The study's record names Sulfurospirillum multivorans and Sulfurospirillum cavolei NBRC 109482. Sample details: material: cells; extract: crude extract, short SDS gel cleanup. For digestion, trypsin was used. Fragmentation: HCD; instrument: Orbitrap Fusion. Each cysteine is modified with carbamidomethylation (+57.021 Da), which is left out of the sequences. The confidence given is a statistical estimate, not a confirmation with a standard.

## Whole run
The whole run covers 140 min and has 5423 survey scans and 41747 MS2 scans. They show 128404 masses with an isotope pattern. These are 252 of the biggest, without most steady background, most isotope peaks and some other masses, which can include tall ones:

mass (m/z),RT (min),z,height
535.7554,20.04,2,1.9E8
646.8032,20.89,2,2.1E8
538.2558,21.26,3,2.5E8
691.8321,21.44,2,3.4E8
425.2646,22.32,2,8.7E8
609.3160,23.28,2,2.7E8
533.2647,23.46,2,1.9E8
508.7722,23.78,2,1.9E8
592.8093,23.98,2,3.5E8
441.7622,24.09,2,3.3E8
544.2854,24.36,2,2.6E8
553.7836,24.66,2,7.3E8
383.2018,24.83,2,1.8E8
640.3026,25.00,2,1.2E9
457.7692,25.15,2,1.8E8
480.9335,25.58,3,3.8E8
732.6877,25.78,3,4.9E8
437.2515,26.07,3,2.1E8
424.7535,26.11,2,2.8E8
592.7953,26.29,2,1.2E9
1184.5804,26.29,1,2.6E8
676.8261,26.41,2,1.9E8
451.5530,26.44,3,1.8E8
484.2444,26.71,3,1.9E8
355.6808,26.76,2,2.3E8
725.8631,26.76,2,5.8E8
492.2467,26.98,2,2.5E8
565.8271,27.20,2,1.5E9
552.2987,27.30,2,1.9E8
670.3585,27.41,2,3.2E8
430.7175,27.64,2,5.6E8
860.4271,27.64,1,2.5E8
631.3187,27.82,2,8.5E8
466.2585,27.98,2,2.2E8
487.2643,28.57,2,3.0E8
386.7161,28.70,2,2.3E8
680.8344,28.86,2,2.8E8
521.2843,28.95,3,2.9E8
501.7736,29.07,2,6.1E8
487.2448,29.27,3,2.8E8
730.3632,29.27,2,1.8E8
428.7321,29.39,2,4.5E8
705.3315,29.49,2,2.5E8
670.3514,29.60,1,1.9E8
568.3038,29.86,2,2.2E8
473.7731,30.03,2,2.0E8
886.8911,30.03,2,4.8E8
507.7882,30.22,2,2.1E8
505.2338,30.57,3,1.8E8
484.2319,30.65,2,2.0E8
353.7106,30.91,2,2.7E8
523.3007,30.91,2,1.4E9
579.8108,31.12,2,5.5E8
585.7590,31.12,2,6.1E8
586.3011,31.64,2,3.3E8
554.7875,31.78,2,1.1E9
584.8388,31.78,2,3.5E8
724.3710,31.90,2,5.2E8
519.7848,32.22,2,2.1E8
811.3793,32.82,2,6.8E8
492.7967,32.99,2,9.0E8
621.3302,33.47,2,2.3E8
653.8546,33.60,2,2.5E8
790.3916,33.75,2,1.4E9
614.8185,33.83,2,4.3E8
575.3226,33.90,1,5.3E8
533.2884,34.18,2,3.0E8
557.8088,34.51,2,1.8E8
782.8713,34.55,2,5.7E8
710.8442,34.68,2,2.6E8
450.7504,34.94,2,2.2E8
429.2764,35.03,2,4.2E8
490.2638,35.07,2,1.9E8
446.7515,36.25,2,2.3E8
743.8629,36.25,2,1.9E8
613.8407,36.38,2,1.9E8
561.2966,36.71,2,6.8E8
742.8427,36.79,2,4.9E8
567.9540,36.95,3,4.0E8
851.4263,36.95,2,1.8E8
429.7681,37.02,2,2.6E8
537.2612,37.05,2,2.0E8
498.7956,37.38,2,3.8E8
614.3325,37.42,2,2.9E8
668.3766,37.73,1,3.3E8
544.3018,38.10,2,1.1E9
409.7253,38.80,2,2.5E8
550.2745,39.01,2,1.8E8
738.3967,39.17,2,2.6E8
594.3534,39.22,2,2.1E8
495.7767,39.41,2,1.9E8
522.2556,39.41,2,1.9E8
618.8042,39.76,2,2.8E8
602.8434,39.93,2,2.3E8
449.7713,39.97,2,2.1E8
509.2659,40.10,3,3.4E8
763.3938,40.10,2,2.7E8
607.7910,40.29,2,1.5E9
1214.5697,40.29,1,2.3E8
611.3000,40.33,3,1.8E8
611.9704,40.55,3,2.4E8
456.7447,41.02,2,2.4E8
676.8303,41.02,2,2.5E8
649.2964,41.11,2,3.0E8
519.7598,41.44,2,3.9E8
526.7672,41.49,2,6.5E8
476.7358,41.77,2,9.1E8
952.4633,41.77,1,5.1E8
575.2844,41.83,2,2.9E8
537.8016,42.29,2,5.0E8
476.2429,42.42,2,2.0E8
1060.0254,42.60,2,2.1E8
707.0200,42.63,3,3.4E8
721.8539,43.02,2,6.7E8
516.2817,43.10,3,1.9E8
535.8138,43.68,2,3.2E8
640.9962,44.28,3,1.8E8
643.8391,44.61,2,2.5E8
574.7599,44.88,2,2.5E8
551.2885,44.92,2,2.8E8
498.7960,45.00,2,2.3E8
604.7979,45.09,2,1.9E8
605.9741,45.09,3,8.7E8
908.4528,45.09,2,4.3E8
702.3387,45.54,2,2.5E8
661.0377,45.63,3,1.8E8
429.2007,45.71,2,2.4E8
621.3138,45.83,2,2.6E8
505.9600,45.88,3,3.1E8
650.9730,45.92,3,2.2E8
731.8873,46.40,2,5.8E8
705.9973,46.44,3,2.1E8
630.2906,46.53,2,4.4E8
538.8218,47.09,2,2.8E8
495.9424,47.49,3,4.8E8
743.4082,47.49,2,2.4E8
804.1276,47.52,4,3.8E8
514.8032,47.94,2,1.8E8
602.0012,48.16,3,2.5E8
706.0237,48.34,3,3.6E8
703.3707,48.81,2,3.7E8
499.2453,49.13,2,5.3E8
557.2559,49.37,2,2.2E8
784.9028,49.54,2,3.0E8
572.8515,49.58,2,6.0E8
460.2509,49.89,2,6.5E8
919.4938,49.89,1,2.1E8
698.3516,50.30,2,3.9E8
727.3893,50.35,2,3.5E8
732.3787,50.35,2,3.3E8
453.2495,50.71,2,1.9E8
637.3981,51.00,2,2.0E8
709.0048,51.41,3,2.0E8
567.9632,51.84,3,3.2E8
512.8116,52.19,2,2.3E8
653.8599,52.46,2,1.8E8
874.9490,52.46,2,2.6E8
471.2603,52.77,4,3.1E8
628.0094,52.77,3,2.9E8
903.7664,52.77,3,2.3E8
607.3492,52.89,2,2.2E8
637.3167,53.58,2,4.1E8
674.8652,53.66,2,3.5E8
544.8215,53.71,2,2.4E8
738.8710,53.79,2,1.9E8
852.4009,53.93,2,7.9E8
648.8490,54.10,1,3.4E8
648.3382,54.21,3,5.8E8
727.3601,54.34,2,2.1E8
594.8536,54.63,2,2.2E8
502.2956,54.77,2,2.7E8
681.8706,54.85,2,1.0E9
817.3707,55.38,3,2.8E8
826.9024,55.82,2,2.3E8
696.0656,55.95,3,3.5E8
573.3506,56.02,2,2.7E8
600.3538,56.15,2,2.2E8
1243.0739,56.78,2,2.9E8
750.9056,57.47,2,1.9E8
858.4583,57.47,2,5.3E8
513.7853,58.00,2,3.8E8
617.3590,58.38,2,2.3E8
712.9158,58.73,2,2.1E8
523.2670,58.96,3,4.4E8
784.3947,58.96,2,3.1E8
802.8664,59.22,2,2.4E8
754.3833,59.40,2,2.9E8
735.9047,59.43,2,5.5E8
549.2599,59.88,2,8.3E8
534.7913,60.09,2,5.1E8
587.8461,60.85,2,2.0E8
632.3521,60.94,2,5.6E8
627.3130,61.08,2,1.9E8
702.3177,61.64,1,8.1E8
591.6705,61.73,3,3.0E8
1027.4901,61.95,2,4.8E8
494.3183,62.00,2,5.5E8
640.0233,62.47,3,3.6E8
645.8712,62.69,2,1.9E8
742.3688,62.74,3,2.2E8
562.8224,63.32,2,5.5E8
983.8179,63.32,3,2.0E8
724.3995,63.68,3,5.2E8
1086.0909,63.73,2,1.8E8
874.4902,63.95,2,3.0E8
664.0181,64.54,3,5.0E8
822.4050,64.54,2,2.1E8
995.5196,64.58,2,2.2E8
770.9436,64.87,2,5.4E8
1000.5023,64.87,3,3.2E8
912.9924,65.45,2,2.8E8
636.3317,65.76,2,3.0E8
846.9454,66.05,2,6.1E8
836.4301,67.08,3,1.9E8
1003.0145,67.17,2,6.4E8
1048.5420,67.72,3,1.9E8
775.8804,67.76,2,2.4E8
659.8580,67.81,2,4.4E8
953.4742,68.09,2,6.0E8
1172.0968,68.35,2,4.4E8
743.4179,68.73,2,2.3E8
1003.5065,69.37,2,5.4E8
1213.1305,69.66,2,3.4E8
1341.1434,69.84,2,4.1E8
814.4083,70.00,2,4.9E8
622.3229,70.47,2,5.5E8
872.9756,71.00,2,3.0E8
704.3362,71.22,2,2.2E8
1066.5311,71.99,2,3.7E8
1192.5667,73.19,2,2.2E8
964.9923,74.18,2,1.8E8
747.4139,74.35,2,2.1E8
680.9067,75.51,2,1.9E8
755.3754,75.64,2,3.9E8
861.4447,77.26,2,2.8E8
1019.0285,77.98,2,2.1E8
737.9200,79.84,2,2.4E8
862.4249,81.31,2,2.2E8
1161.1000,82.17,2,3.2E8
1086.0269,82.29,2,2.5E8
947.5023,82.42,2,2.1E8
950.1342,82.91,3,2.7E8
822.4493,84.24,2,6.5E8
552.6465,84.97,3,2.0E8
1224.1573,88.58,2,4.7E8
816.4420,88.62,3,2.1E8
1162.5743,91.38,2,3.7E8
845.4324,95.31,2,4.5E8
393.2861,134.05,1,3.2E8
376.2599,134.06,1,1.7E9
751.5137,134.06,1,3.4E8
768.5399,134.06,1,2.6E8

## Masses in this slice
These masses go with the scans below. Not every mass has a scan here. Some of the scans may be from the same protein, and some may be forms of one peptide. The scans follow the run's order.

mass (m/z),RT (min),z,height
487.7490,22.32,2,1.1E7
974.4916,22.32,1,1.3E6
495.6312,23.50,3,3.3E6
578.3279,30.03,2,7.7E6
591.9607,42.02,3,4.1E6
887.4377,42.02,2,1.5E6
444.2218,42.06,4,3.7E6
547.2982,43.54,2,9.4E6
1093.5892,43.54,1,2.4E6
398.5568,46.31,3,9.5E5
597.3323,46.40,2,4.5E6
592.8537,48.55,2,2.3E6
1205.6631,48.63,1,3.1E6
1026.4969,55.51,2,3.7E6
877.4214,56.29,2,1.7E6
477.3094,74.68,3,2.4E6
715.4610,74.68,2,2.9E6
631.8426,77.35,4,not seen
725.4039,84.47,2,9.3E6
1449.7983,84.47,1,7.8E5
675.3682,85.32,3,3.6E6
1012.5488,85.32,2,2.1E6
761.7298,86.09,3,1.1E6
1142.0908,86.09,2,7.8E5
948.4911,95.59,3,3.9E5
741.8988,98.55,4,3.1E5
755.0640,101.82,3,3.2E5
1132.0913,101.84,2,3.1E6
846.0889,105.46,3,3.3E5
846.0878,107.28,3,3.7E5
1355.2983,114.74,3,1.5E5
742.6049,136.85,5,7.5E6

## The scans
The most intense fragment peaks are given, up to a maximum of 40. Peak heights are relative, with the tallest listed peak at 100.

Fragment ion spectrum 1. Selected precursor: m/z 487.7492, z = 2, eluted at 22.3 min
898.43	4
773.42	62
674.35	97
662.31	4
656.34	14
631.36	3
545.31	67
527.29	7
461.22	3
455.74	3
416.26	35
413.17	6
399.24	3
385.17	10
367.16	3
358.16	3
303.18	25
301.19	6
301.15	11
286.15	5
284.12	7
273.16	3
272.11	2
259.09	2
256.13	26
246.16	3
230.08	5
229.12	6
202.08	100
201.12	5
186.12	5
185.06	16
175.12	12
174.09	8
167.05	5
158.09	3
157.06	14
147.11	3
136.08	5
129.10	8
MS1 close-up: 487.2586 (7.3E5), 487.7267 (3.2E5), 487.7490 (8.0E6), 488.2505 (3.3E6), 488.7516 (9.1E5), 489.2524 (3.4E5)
What each peak is:
  175.12 y1 +R
  246.16 y2 +A
  303.18 y3 +G
  416.26 y4 +L
  545.31 y5 +E
  273.16 y5^2
  674.35 y6 +E
  773.42 y7 +V
  202.08 b2 +SN
  301.15 b3 +V
  158.09 y1-NH3
  286.15 y3-NH3
  399.24 y4-NH3
  527.29 y5-H2O
  656.34 y6-H2O
  185.06 b2-NH3
  284.12 b3-NH3
  413.17 b4-NH3
  174.09 a2
  201.12 int. VE-CO
  229.12 int. VE
  259.09 int. EE
  358.16 int. VEE
Proposed sequence: SNVEELGAR
Probability: 99%

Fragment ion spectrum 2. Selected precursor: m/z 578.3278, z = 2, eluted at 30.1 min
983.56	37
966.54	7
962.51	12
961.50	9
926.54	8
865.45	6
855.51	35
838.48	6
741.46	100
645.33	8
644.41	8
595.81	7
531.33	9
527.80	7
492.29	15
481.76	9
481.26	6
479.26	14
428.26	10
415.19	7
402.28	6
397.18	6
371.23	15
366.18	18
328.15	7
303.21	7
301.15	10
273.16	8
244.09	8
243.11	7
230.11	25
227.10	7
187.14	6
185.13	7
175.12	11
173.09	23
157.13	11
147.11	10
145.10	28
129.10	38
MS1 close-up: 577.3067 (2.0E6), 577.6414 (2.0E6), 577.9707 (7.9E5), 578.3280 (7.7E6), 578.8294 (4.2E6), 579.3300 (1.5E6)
What each peak is:
  147.11 y1 +K
  926.54 y8
  983.56 y9 +G
  492.29 y9^2
  173.09 b2 +AT
  230.11 b3 +G
  129.10 y1-H2O
  966.54 y9-NH3
  145.10 a2
Proposed sequence: ATGKLSNLSHK
Probability: 50%
Close rivals: none of these (50%)

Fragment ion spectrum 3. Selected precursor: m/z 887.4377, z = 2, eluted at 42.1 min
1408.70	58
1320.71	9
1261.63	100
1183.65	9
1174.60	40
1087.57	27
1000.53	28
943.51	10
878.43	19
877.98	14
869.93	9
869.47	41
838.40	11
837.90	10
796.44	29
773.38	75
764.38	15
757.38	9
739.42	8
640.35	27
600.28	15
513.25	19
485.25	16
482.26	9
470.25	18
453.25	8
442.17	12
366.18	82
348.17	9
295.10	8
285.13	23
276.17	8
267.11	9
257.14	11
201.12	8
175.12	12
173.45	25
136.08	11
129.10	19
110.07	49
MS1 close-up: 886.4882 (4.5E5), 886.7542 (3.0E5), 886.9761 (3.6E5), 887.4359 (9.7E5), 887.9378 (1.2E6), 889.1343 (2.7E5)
What each peak is:
  175.12 y1 +R
  276.17 y2 +T
  470.25 y4 +GH
  640.35 y6 +GI
  739.42 y7 +V
  796.44 y8 +G
  943.51 y9 +F
  1000.53 y10 +G
  1087.57 y11 +S
  1174.60 y12 +S
  1261.63 y13 +S
  1408.70 y14 +F
  773.38 y15^2 +H
  837.90 y16^2 +E
  366.18 b3 +VEH
  513.25 b4 +F
  600.28 b5 +S
  764.38 y15-H2O^2
  348.17 b3-H2O
  201.12 a2
  485.25 a4
  878.43 precursor-H2O^2
  257.14 int. HF-CO
  267.11 int. EH
  285.13 int. HF
  110.07 immonium H
  838.40 y16^2+i
Proposed sequence: VEHFSSSGFGVGIGHTR
Probability: 99%

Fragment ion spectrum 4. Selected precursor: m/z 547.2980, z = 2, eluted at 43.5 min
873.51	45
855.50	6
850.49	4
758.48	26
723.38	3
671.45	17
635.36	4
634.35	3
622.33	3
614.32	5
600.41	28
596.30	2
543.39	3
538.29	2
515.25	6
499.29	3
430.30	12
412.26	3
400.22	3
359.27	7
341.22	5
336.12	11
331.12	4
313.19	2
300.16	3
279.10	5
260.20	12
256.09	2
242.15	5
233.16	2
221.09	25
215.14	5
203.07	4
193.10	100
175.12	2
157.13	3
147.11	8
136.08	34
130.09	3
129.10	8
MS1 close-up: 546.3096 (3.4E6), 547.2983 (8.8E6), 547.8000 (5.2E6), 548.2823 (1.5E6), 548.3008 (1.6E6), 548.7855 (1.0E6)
What each peak is:
  147.11 y1 +K
  260.20 y2 +L
  359.27 y3 +V
  430.30 y4 +A
  543.39 y5 +I
  600.41 y6 +G
  671.45 y7 +A
  758.48 y8 +S
  873.51 y9 +D
  221.09 b2 +GY
  336.12 b3 +D
  129.10 y1-H2O
  130.09 y1-NH3
  855.50 y9-H2O
  193.10 a2
  538.29 precursor-H2O^2
  203.07 int. DS
  242.15 int. AGI
  279.10 int. YD
  313.19 int. AGIA
  331.12 int. DSAG
  341.22 int. GIAV
  136.08 immonium Y
Proposed sequence: GYDSAGIAVLK
Probability: 99%

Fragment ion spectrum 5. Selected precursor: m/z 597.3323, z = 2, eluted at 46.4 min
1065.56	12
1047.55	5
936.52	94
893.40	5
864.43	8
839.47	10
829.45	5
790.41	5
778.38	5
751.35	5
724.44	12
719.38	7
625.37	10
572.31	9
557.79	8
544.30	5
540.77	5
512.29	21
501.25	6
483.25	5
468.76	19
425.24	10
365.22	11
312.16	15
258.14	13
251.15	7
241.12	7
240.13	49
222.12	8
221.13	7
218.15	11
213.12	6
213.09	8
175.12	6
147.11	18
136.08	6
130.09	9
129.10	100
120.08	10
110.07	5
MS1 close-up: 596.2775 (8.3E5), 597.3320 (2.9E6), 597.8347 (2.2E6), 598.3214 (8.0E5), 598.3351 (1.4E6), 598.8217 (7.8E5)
What each peak is:
  147.11 y1 +K
  218.15 y2 +A
  365.22 y3 +F
  512.29 y4 +F
  625.37 y5 +I
  724.44 y6 +V
  839.47 y7 +D
  936.52 y8 +P
  468.76 y8^2
  1065.56 y9 +E
  258.14 b2 +KE
  829.45 b7
  1047.55 b9 +FA
  129.10 y1-H2O
  130.09 y1-NH3
  240.13 b2-H2O
  241.12 b2-NH3
  213.09 int. PD
  312.16 int. PDV
  425.24 int. PDVI
  572.31 int. PDVIF
  719.38 int. PDVIFF
  120.08 immonium F
Proposed sequence: KEPDVIFFAK
Probability: 99%

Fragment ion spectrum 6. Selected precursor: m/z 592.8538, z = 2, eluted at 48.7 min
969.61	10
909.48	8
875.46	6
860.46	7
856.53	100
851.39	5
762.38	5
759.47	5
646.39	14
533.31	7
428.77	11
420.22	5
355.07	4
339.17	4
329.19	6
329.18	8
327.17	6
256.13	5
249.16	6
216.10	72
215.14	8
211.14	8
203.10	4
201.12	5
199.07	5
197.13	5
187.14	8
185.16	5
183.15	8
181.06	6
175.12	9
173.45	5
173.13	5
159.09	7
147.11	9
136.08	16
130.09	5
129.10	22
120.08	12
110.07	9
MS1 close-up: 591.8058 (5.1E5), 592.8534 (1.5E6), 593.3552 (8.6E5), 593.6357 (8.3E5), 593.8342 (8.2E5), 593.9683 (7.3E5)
What each peak is:
  175.12 y1 +R
  420.22 y4 +SSA
  533.31 y5 +I
  646.39 y6 +I
  759.47 y7 +I
  856.53 y8 +P
  428.77 y8^2
  969.61 y9 +I
  216.10 b2 +SQ
  329.18 b3 +I
  199.07 b2-NH3
  173.13 int. IS-CO
  183.15 int. IP-CO
  201.12 int. IS
  211.14 int. IP
Proposed sequence: SQIPIIISSAR
Probability: 99%

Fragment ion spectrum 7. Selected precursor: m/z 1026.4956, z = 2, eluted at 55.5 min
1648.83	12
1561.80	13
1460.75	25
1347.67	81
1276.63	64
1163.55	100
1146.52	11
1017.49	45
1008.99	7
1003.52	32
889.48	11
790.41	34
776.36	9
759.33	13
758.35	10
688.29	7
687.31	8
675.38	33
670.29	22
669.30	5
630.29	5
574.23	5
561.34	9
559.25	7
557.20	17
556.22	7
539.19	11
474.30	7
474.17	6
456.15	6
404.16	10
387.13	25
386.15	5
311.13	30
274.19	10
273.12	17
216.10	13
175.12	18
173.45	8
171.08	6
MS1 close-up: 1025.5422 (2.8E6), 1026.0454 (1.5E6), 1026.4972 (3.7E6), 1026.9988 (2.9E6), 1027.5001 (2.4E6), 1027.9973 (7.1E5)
What each peak is:
  175.12 y1 +R
  274.19 y2 +V
  474.30 y4 +SI
  561.34 y5 +S
  675.38 y6 +N
  790.41 y7 +D
  889.48 y8 +V
  1003.52 y9 +N
  1163.55 y10 +C
  1276.63 y11 +I
  1347.67 y12 +A
  1460.75 y13 +L
  1561.80 y14 +T
  1648.83 y15 +S
  216.10 b2 +QS
  273.12 b3 +G
  404.16 b4 +M
  776.36 b8
  1146.52 y10-NH3
  386.15 b4-H2O
  387.13 b4-NH3
  474.17 b5-NH3
  574.23 b6-H2O
  687.31 b7-H2O
  688.29 b7-NH3
  758.35 b8-H2O
  759.33 b8-NH3
  1017.49 precursor-H2O^2
Proposed sequence: QSGMSTLAICNVDNSSIVR
Probability: 99%

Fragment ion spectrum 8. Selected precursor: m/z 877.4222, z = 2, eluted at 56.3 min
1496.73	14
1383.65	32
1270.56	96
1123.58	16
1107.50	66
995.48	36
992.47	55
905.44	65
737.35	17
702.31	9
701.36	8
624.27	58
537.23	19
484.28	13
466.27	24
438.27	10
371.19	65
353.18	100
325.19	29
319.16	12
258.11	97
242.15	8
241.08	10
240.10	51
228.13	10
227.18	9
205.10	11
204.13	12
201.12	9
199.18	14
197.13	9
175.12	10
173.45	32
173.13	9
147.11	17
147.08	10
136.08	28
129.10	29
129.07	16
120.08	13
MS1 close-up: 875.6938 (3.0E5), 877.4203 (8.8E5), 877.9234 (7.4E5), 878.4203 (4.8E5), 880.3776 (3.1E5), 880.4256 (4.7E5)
What each peak is:
  147.11 y1 +K
  204.13 y2 +G
  319.16 y3 +D
  537.23 y5 +SM
  624.27 y6 +S
  737.35 y7 +I
  905.44 y9 +PA
  992.47 y10 +S
  1107.50 y11 +D
  1270.56 y12 +Y
  1383.65 y13 +L
  1496.73 y14 +L
  258.11 b2 +EQ
  371.19 b3 +L
  484.28 b4 +L
  129.10 y1-H2O
  240.10 b2-H2O
  241.08 b2-NH3
  353.18 b3-H2O
  466.27 b4-H2O
  173.13 int. IS-CO
  199.18 int. LL-CO
  201.12 int. IS
  227.18 int. LL
  242.15 int. QL
  136.08 immonium Y
Proposed sequence: EQLLYDSPAISSMDGK
Probability: 99%

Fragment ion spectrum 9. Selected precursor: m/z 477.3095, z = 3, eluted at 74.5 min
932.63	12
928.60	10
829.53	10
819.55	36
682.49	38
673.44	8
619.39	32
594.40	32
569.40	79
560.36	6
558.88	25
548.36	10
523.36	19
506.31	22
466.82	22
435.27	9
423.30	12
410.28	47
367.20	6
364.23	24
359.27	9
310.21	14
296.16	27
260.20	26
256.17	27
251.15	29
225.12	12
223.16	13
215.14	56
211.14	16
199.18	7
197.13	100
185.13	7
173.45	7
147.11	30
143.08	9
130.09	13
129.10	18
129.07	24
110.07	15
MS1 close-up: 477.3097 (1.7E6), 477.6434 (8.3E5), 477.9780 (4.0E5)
What each peak is:
  147.11 y1 +K
  260.20 y2 +L
  359.27 y3 +V
  569.40 y5 +PL
  682.49 y6 +I
  819.55 y7 +H
  410.28 y7^2
  932.63 y8 +L
  466.82 y8^2
  523.36 y9^2 +L
  558.88 y10^2 +A
  594.40 y11^2 +A
  129.10 y1-H2O
  130.09 y1-NH3
  225.12 b2-H2O
  296.16 b3-H2O
  367.20 b4-H2O
  215.14 a2
  143.08 int. AA
  185.13 int. IA
  211.14 int. IP
  223.16 int. LH-CO
  251.15 int. LH
  256.17 int. IAA
  310.21 int. PLV
  364.23 int. LLH
  423.30 int. IPLV
  435.27 int. ALLH
  110.07 immonium H
Proposed sequence: EIAALLHIPLVLK
Probability: 99%

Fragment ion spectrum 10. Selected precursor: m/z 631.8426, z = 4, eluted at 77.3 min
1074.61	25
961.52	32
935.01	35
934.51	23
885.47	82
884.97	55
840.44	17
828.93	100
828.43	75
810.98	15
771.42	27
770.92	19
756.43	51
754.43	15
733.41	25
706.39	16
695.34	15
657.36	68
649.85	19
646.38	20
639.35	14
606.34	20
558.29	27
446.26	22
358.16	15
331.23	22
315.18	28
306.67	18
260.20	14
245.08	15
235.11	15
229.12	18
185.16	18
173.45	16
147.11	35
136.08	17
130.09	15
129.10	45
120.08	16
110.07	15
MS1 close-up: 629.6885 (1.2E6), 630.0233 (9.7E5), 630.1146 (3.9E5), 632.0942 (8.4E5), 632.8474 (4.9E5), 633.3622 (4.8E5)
What each peak is:
  147.11 y1 +K
  260.20 y2 +I
  331.23 y3 +A
  446.26 y4 +D
  646.38 y6 +SI
  733.41 y7 +S
  961.52 y9 +DL
  1074.61 y10 +L
  606.34 y11^2 +H
  649.85 y12^2 +S
  706.39 y13^2 +L
  770.92 y14^2 +E
  828.43 y15^2 +D
  884.97 y16^2 +L
  934.51 y17^2 +V
  558.29 b5
  657.36 b6 +V
  756.43 b7 +V
  129.10 y1-H2O
  130.09 y1-NH3
  639.35 b6-H2O
  229.12 int. LD
  245.08 int. DE
  358.16 int. LDE
  110.07 immonium H
  771.42 y14^2+i
  828.93 y15^2+i
  885.47 y16^2+i
  935.01 y17^2+i
Proposed sequence: IKDNSVVLDELSHLDLSSIDAIK
Probability: 99%

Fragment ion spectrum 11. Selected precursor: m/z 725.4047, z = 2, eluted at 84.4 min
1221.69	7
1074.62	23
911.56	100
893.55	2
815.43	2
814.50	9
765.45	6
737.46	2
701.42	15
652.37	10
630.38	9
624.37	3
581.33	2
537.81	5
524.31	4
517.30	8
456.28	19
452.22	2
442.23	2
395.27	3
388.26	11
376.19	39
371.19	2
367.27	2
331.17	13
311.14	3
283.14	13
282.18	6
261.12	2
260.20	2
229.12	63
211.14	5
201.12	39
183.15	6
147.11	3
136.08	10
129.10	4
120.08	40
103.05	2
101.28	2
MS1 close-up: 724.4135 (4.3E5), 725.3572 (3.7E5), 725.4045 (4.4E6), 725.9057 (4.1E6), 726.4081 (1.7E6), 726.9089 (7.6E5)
What each peak is:
  147.11 y1 +K
  260.20 y2 +L
  388.26 y4 +GA
  517.30 y5 +E
  630.38 y6 +L
  701.42 y7 +A
  814.50 y8 +L
  911.56 y9 +P
  456.28 y9^2
  1074.62 y10 +Y
  537.81 y10^2
  1221.69 y11 +F
  229.12 b2 +DL
  376.19 b3 +F
  129.10 y1-H2O
  893.55 y9-H2O
  201.12 a2
  183.15 int. PL-CO
  211.14 int. PL
  261.12 int. YP
  282.18 int. PLA
  283.14 int. FY-CO
  311.14 int. FY
  371.19 int. ALEG
  395.27 int. PLAL
  524.31 int. PLALE
  581.33 int. PLALEG
  120.08 immonium F
  136.08 immonium Y
Proposed sequence: DLFYPLALEGALK
Probability: 99%

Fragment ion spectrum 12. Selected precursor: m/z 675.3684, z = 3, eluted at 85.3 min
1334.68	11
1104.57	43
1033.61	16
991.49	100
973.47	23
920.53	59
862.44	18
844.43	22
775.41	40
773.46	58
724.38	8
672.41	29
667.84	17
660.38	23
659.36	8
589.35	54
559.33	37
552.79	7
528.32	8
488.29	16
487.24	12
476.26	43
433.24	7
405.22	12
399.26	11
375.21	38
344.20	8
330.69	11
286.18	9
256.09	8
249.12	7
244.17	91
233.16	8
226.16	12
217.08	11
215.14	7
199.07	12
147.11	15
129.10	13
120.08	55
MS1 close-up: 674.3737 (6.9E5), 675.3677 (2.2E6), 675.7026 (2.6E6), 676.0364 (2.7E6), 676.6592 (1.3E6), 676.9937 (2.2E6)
What each peak is:
  147.11 y1 +K
  244.17 y2 +P
  375.21 y3 +M
  488.29 y4 +L
  559.33 y5 +A
  672.41 y6 +I
  773.46 y7 +T
  920.53 y8 +F
  1033.61 y9 +L
  405.22 b4
  476.26 b5 +A
  589.35 b6 +L
  660.38 b7 +A
  330.69 b7^2
  775.41 b8 +D
  862.44 b9 +S
  991.49 b10 +E
  1104.57 b11 +L
  552.79 b11^2
  129.10 y1-H2O
  226.16 y2-H2O
  844.43 b9-H2O
  973.47 b10-H2O
  487.24 b10-H2O^2
  1334.68 b13-H2O
  667.84 b13-H2O^2
  724.38 b14-H2O^2
  199.07 int. SE-H2O
  215.14 int. TI
  217.08 int. SE
  249.12 int. FT
  286.18 int. TIA
  399.26 int. TIAL
  433.24 int. FTIA
  120.08 immonium F
Proposed sequence: HGPIALADSELFTIALMPK
Probability: 99%

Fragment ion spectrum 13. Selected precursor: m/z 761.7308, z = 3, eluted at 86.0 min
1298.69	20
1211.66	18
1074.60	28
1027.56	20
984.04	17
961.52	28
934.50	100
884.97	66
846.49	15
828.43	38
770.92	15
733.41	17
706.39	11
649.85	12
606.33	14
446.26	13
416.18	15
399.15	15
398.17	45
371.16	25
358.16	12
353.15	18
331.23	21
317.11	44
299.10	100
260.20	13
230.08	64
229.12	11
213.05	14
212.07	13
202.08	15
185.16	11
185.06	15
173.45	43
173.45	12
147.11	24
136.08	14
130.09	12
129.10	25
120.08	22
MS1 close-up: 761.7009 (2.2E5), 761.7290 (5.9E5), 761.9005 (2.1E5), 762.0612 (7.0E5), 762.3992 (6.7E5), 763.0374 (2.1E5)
Compared with scan 10, this peptide measures about 241.17 Da lighter. Recurring here: scan 10's y10, y11^2, y12^2, y13^2, y14^2, y15^2, y16^2 and y17^2. Moved by the same mass: that scan's b6 to 416.18 (b4 here).
What each peak is:
  147.11 y1 +K
  260.20 y2 +I
  331.23 y3 +A
  446.26 y4 +D
  733.41 y7 +SSI
  846.49 y8 +L
  961.52 y9 +D
  1074.60 y10 +L
  1211.66 y11 +H
  606.33 y11^2
  1298.69 y12 +S
  649.85 y12^2
  706.39 y13^2 +L
  770.92 y14^2 +E
  828.43 y15^2 +D
  884.97 y16^2 +L
  934.50 y17^2 +V
  984.04 y18^2 +V
  1027.56 y19^2 +S
  230.08 b2 +DN
  317.11 b3 +S
  416.18 b4 +V
  129.10 y1-H2O
  130.09 y1-NH3
  212.07 b2-H2O
  213.05 b2-NH3
  299.10 b3-H2O
  398.17 b4-H2O
  399.15 b4-NH3
  202.08 a2
  229.12 int. LD
  358.16 int. LDE
Proposed sequence: DNSVVLDELSHLDLSSIDAIK
Probability: 99%

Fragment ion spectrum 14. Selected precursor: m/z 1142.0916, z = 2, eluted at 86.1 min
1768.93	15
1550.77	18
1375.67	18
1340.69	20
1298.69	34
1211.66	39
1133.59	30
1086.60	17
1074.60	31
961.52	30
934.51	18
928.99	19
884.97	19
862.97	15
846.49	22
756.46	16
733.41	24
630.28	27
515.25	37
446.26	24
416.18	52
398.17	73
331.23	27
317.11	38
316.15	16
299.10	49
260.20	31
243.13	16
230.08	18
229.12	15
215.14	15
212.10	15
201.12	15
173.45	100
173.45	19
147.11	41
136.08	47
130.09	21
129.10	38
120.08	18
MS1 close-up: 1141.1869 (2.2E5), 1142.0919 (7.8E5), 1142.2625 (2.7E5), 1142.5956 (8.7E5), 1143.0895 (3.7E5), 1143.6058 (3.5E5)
The same neutral mass as scan 13, at another charge and at about the same time. Shared peaks include scan 13's y7, y8, y9, y10, y11, y12, y16^2 and y17^2.
What each peak is:
  147.11 y1 +K
  260.20 y2 +I
  331.23 y3 +A
  446.26 y4 +D
  733.41 y7 +SSI
  846.49 y8 +L
  961.52 y9 +D
  1074.60 y10 +L
  1211.66 y11 +H
  1298.69 y12 +S
  1768.93 y16
  884.97 y16^2
  934.51 y17^2 +V
  230.08 b2 +DN
  317.11 b3 +S
  416.18 b4 +V
  515.25 b5 +V
  1550.77 b14
  129.10 y1-H2O
  130.09 y1-NH3
  299.10 b3-H2O
  398.17 b4-H2O
  1133.59 precursor-NH3^2
  201.12 int. LS
  215.14 int. EL-CO
  229.12 int. LD
  243.13 int. EL
  316.15 int. DLS
Proposed sequence: DNSVVLDELSHLDLSSIDAIK
Probability: 99%

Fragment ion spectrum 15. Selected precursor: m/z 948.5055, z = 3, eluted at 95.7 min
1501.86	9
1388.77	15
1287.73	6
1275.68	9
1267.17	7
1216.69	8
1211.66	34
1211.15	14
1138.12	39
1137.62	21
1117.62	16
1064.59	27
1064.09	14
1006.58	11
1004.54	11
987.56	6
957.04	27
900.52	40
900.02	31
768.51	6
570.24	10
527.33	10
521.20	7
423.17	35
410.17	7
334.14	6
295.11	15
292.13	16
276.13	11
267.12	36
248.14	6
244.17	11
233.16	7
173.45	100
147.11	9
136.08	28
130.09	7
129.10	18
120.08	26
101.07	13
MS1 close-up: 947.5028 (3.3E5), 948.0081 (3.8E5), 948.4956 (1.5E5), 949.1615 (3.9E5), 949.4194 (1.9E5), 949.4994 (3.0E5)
What each peak is: none
Proposed sequence: no confident match

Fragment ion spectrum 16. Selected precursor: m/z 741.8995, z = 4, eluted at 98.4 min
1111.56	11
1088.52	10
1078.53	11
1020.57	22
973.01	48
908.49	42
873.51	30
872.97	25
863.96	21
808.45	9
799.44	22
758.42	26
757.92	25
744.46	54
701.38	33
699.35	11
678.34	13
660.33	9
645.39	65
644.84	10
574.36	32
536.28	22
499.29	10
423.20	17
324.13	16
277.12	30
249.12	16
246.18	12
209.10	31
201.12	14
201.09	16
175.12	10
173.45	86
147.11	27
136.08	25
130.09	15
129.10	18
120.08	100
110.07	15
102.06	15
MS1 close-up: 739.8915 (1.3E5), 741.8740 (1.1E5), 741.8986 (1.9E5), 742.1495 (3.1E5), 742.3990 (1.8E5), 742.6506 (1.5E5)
What each peak is:
  147.11 y1 +K
  246.18 y2 +V
  574.36 y5 +SQL
  645.39 y6 +A
  744.46 y7 +V
  873.51 y8 +E
  1020.57 y9 +F
  209.10 b2 +AH
  324.13 b3 +D
  423.20 b4 +V
  536.28 b5 +L
  699.35 b6 +Y
  1078.53 b9 +LEH
  644.84 b11^2 +PL
  701.38 b12^2 +L
  757.92 b13^2 +L
  808.45 b14^2 +T
  872.97 b15^2 +E
  908.49 b16^2 +A
  973.01 b17^2 +E
  129.10 y1-H2O
  130.09 y1-NH3
  799.44 b14-H2O^2
  863.96 b15-H2O^2
  201.09 int. EA
  249.12 int. EF-CO
  277.12 int. EF
  102.06 immonium E
  110.07 immonium H
  120.08 immonium F
  136.08 immonium Y
  758.42 b13^2+i
Proposed sequence: AHDVLYLEHPLLLTEAEFEVASQLVK
Probability: 99%

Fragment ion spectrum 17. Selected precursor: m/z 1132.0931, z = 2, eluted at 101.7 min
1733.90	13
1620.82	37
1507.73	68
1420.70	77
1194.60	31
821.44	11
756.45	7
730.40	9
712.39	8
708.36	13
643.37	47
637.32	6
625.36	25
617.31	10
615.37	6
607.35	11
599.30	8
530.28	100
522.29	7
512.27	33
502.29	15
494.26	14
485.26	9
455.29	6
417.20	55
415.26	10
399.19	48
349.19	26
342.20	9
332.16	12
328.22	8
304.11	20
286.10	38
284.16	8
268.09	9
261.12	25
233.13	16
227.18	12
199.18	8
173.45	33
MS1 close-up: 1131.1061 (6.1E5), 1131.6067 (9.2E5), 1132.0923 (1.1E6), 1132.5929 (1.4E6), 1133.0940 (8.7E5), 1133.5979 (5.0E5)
What each peak is:
  522.29 y4
  637.32 y5 +D
  708.36 y6 +A
  821.44 y7 +L
  1194.60 y10 +PFE
  1420.70 y12 +PE
  1507.73 y13 +S
  1620.82 y14 +I
  1733.90 y15 +I
  304.11 b3 +DST
  417.20 b4 +L
  530.28 b5 +L
  643.37 b6 +I
  756.45 b7 +I
  286.10 b3-H2O
  399.19 b4-H2O
  512.27 b5-H2O
  625.36 b6-H2O
  502.29 a5
  615.37 a6
  199.18 int. LL-CO
  227.18 int. LL
  328.22 int. TLL
  415.26 int. STLL
Proposed sequence: DSTLLIISPEPFELADDFIK
Probability: 99%

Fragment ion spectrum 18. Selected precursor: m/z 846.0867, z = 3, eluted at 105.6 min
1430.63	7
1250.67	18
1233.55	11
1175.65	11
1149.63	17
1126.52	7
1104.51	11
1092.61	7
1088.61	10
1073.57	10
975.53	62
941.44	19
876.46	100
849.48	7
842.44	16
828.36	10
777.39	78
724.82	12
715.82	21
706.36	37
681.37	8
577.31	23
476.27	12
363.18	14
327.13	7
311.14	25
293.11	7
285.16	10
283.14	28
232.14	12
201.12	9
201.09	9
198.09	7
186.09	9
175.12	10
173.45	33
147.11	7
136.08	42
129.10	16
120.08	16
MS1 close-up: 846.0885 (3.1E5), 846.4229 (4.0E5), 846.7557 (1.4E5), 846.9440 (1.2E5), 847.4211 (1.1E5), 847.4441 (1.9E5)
What each peak is:
  175.12 y1 +R
  232.14 y2 +G
  363.18 y3 +M
  476.27 y4 +L
  577.31 y5 +T
  706.36 y6 +E
  777.39 y7 +A
  876.46 y8 +V
  975.53 y9 +V
  1088.61 y10 +L
  1175.65 y11 +S
  311.14 b2 +YF
  828.36 b6
  941.44 b7 +I
  1104.51 b8 +Y
  1233.55 b9 +E
  724.82 b11^2 +QS
  1430.63 b11-H2O
  715.82 b11-H2O^2
  283.14 a2
  201.09 int. AE
  201.12 int. SL
  293.11 int. YE
  120.08 immonium F
  136.08 immonium Y
Proposed sequence: YFMEKEIYEQSLVVAETLMGR
Probability: 99%

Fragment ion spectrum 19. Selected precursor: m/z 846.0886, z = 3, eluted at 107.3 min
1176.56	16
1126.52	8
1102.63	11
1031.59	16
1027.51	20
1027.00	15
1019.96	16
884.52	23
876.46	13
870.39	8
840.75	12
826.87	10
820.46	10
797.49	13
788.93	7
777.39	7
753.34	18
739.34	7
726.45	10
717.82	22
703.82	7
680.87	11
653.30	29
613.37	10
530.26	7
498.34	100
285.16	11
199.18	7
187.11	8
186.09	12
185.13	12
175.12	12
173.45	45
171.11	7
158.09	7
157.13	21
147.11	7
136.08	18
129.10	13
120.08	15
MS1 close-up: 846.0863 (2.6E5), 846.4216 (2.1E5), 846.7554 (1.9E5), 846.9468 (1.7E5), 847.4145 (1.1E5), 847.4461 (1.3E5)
Same precursor as scan 18, but 2 min later. The peaks in common include that scan's y1, y7 and y8.
What each peak is:
  175.12 y1 +R
  777.39 y7
  876.46 y8 +V
  158.09 y1-NH3
  120.08 immonium F
  136.08 immonium Y
Proposed sequence: YFMEKEIYEQSLVVAETLMGR
Probability: 60%
Close rivals: none of these (40%)

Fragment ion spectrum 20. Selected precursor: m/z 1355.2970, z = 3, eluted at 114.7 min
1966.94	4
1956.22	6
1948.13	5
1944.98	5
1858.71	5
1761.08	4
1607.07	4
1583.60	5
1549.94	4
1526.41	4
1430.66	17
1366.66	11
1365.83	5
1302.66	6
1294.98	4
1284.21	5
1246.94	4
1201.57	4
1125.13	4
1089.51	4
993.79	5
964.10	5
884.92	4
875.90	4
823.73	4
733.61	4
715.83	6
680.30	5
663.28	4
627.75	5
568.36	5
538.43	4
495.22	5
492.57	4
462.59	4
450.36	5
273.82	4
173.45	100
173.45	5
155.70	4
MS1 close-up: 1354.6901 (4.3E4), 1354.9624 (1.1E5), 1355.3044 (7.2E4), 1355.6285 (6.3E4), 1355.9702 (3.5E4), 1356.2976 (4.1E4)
What each peak is: none
Proposed sequence: unidentified

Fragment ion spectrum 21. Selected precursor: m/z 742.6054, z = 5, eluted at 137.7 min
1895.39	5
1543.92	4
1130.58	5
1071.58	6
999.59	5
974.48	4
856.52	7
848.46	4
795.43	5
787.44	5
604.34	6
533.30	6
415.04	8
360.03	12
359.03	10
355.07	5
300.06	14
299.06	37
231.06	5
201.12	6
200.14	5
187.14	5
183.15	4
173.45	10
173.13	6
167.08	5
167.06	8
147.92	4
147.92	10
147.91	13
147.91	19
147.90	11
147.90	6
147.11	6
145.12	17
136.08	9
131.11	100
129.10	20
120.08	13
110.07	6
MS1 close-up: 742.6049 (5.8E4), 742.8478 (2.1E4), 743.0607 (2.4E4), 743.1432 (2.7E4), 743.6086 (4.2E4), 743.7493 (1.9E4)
What each peak is: none
Proposed sequence: not identified

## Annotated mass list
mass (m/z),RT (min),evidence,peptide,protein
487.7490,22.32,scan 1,SNVEELGAR,glmS
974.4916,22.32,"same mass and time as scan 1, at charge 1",SNVEELGAR,glmS
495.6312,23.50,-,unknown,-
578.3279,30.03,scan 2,ATGKLSNLSHK (only a guess),"glmS, if the peptide is right"
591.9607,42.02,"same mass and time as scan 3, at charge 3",VEHFSSSGFGVGIGHTR,glmS
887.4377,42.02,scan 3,VEHFSSSGFGVGIGHTR,glmS
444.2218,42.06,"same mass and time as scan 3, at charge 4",VEHFSSSGFGVGIGHTR,glmS
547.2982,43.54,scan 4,GYDSAGIAVLK,glmS
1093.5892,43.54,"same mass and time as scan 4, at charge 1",GYDSAGIAVLK,glmS
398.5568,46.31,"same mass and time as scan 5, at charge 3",KEPDVIFFAK,glmS
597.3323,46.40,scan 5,KEPDVIFFAK,glmS
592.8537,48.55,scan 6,SQIPIIISSAR,Response regulator (A0AA86APQ0)
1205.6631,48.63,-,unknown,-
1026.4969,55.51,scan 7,QSGMSTLAICNVDNSSIVR,glmS
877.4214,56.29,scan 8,EQLLYDSPAISSMDGK,Response regulator (A0AA86APQ0)
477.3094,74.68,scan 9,EIAALLHIPLVLK,glmS
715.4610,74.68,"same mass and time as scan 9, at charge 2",EIAALLHIPLVLK,glmS
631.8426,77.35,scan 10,IKDNSVVLDELSHLDLSSIDAIK,glmS
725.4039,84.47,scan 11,DLFYPLALEGALK,glmS
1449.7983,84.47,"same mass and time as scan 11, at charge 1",DLFYPLALEGALK,glmS
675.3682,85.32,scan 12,HGPIALADSELFTIALMPK,glmS
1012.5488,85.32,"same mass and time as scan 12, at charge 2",HGPIALADSELFTIALMPK,glmS
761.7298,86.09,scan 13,DNSVVLDELSHLDLSSIDAIK,glmS
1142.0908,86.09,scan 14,DNSVVLDELSHLDLSSIDAIK,glmS
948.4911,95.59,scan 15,unknown,-
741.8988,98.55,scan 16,AHDVLYLEHPLLLTEAEFEVASQLVK,Response regulator (A0AA86APQ0)
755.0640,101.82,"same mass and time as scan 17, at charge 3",DSTLLIISPEPFELADDFIK,glmS
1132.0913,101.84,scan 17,DSTLLIISPEPFELADDFIK,glmS
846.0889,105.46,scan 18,YFMEKEIYEQSLVVAETLMGR,glmS
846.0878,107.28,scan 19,YFMEKEIYEQSLVVAETLMGR (uncertain),"glmS, if the peptide is right"
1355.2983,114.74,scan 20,unknown,-
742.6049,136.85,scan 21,unknown,-

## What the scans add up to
- Scans 1, 3, 4, 5, 7, 9, 10, 11, 12, 13, 14, 17 and 18: 12 peptides of Glutamine--fructose-6-phosphate aminotransferase [isomerizing] (glmS, A0AA86AN94). These scans cover residues 28-38, 58-74, 165-174, 251-294, 362-380, 431-443, 471-483, 502-520 and 529-557 of its 603 residues. Scans 2 and 19 may belong here too.
- Scans 6, 8 and 16: 3 peptides of Response regulator (SMUL_2108, A0AA86APQ0). These scans cover residues 70-80, 136-161 and 170-185 of its 219 residues.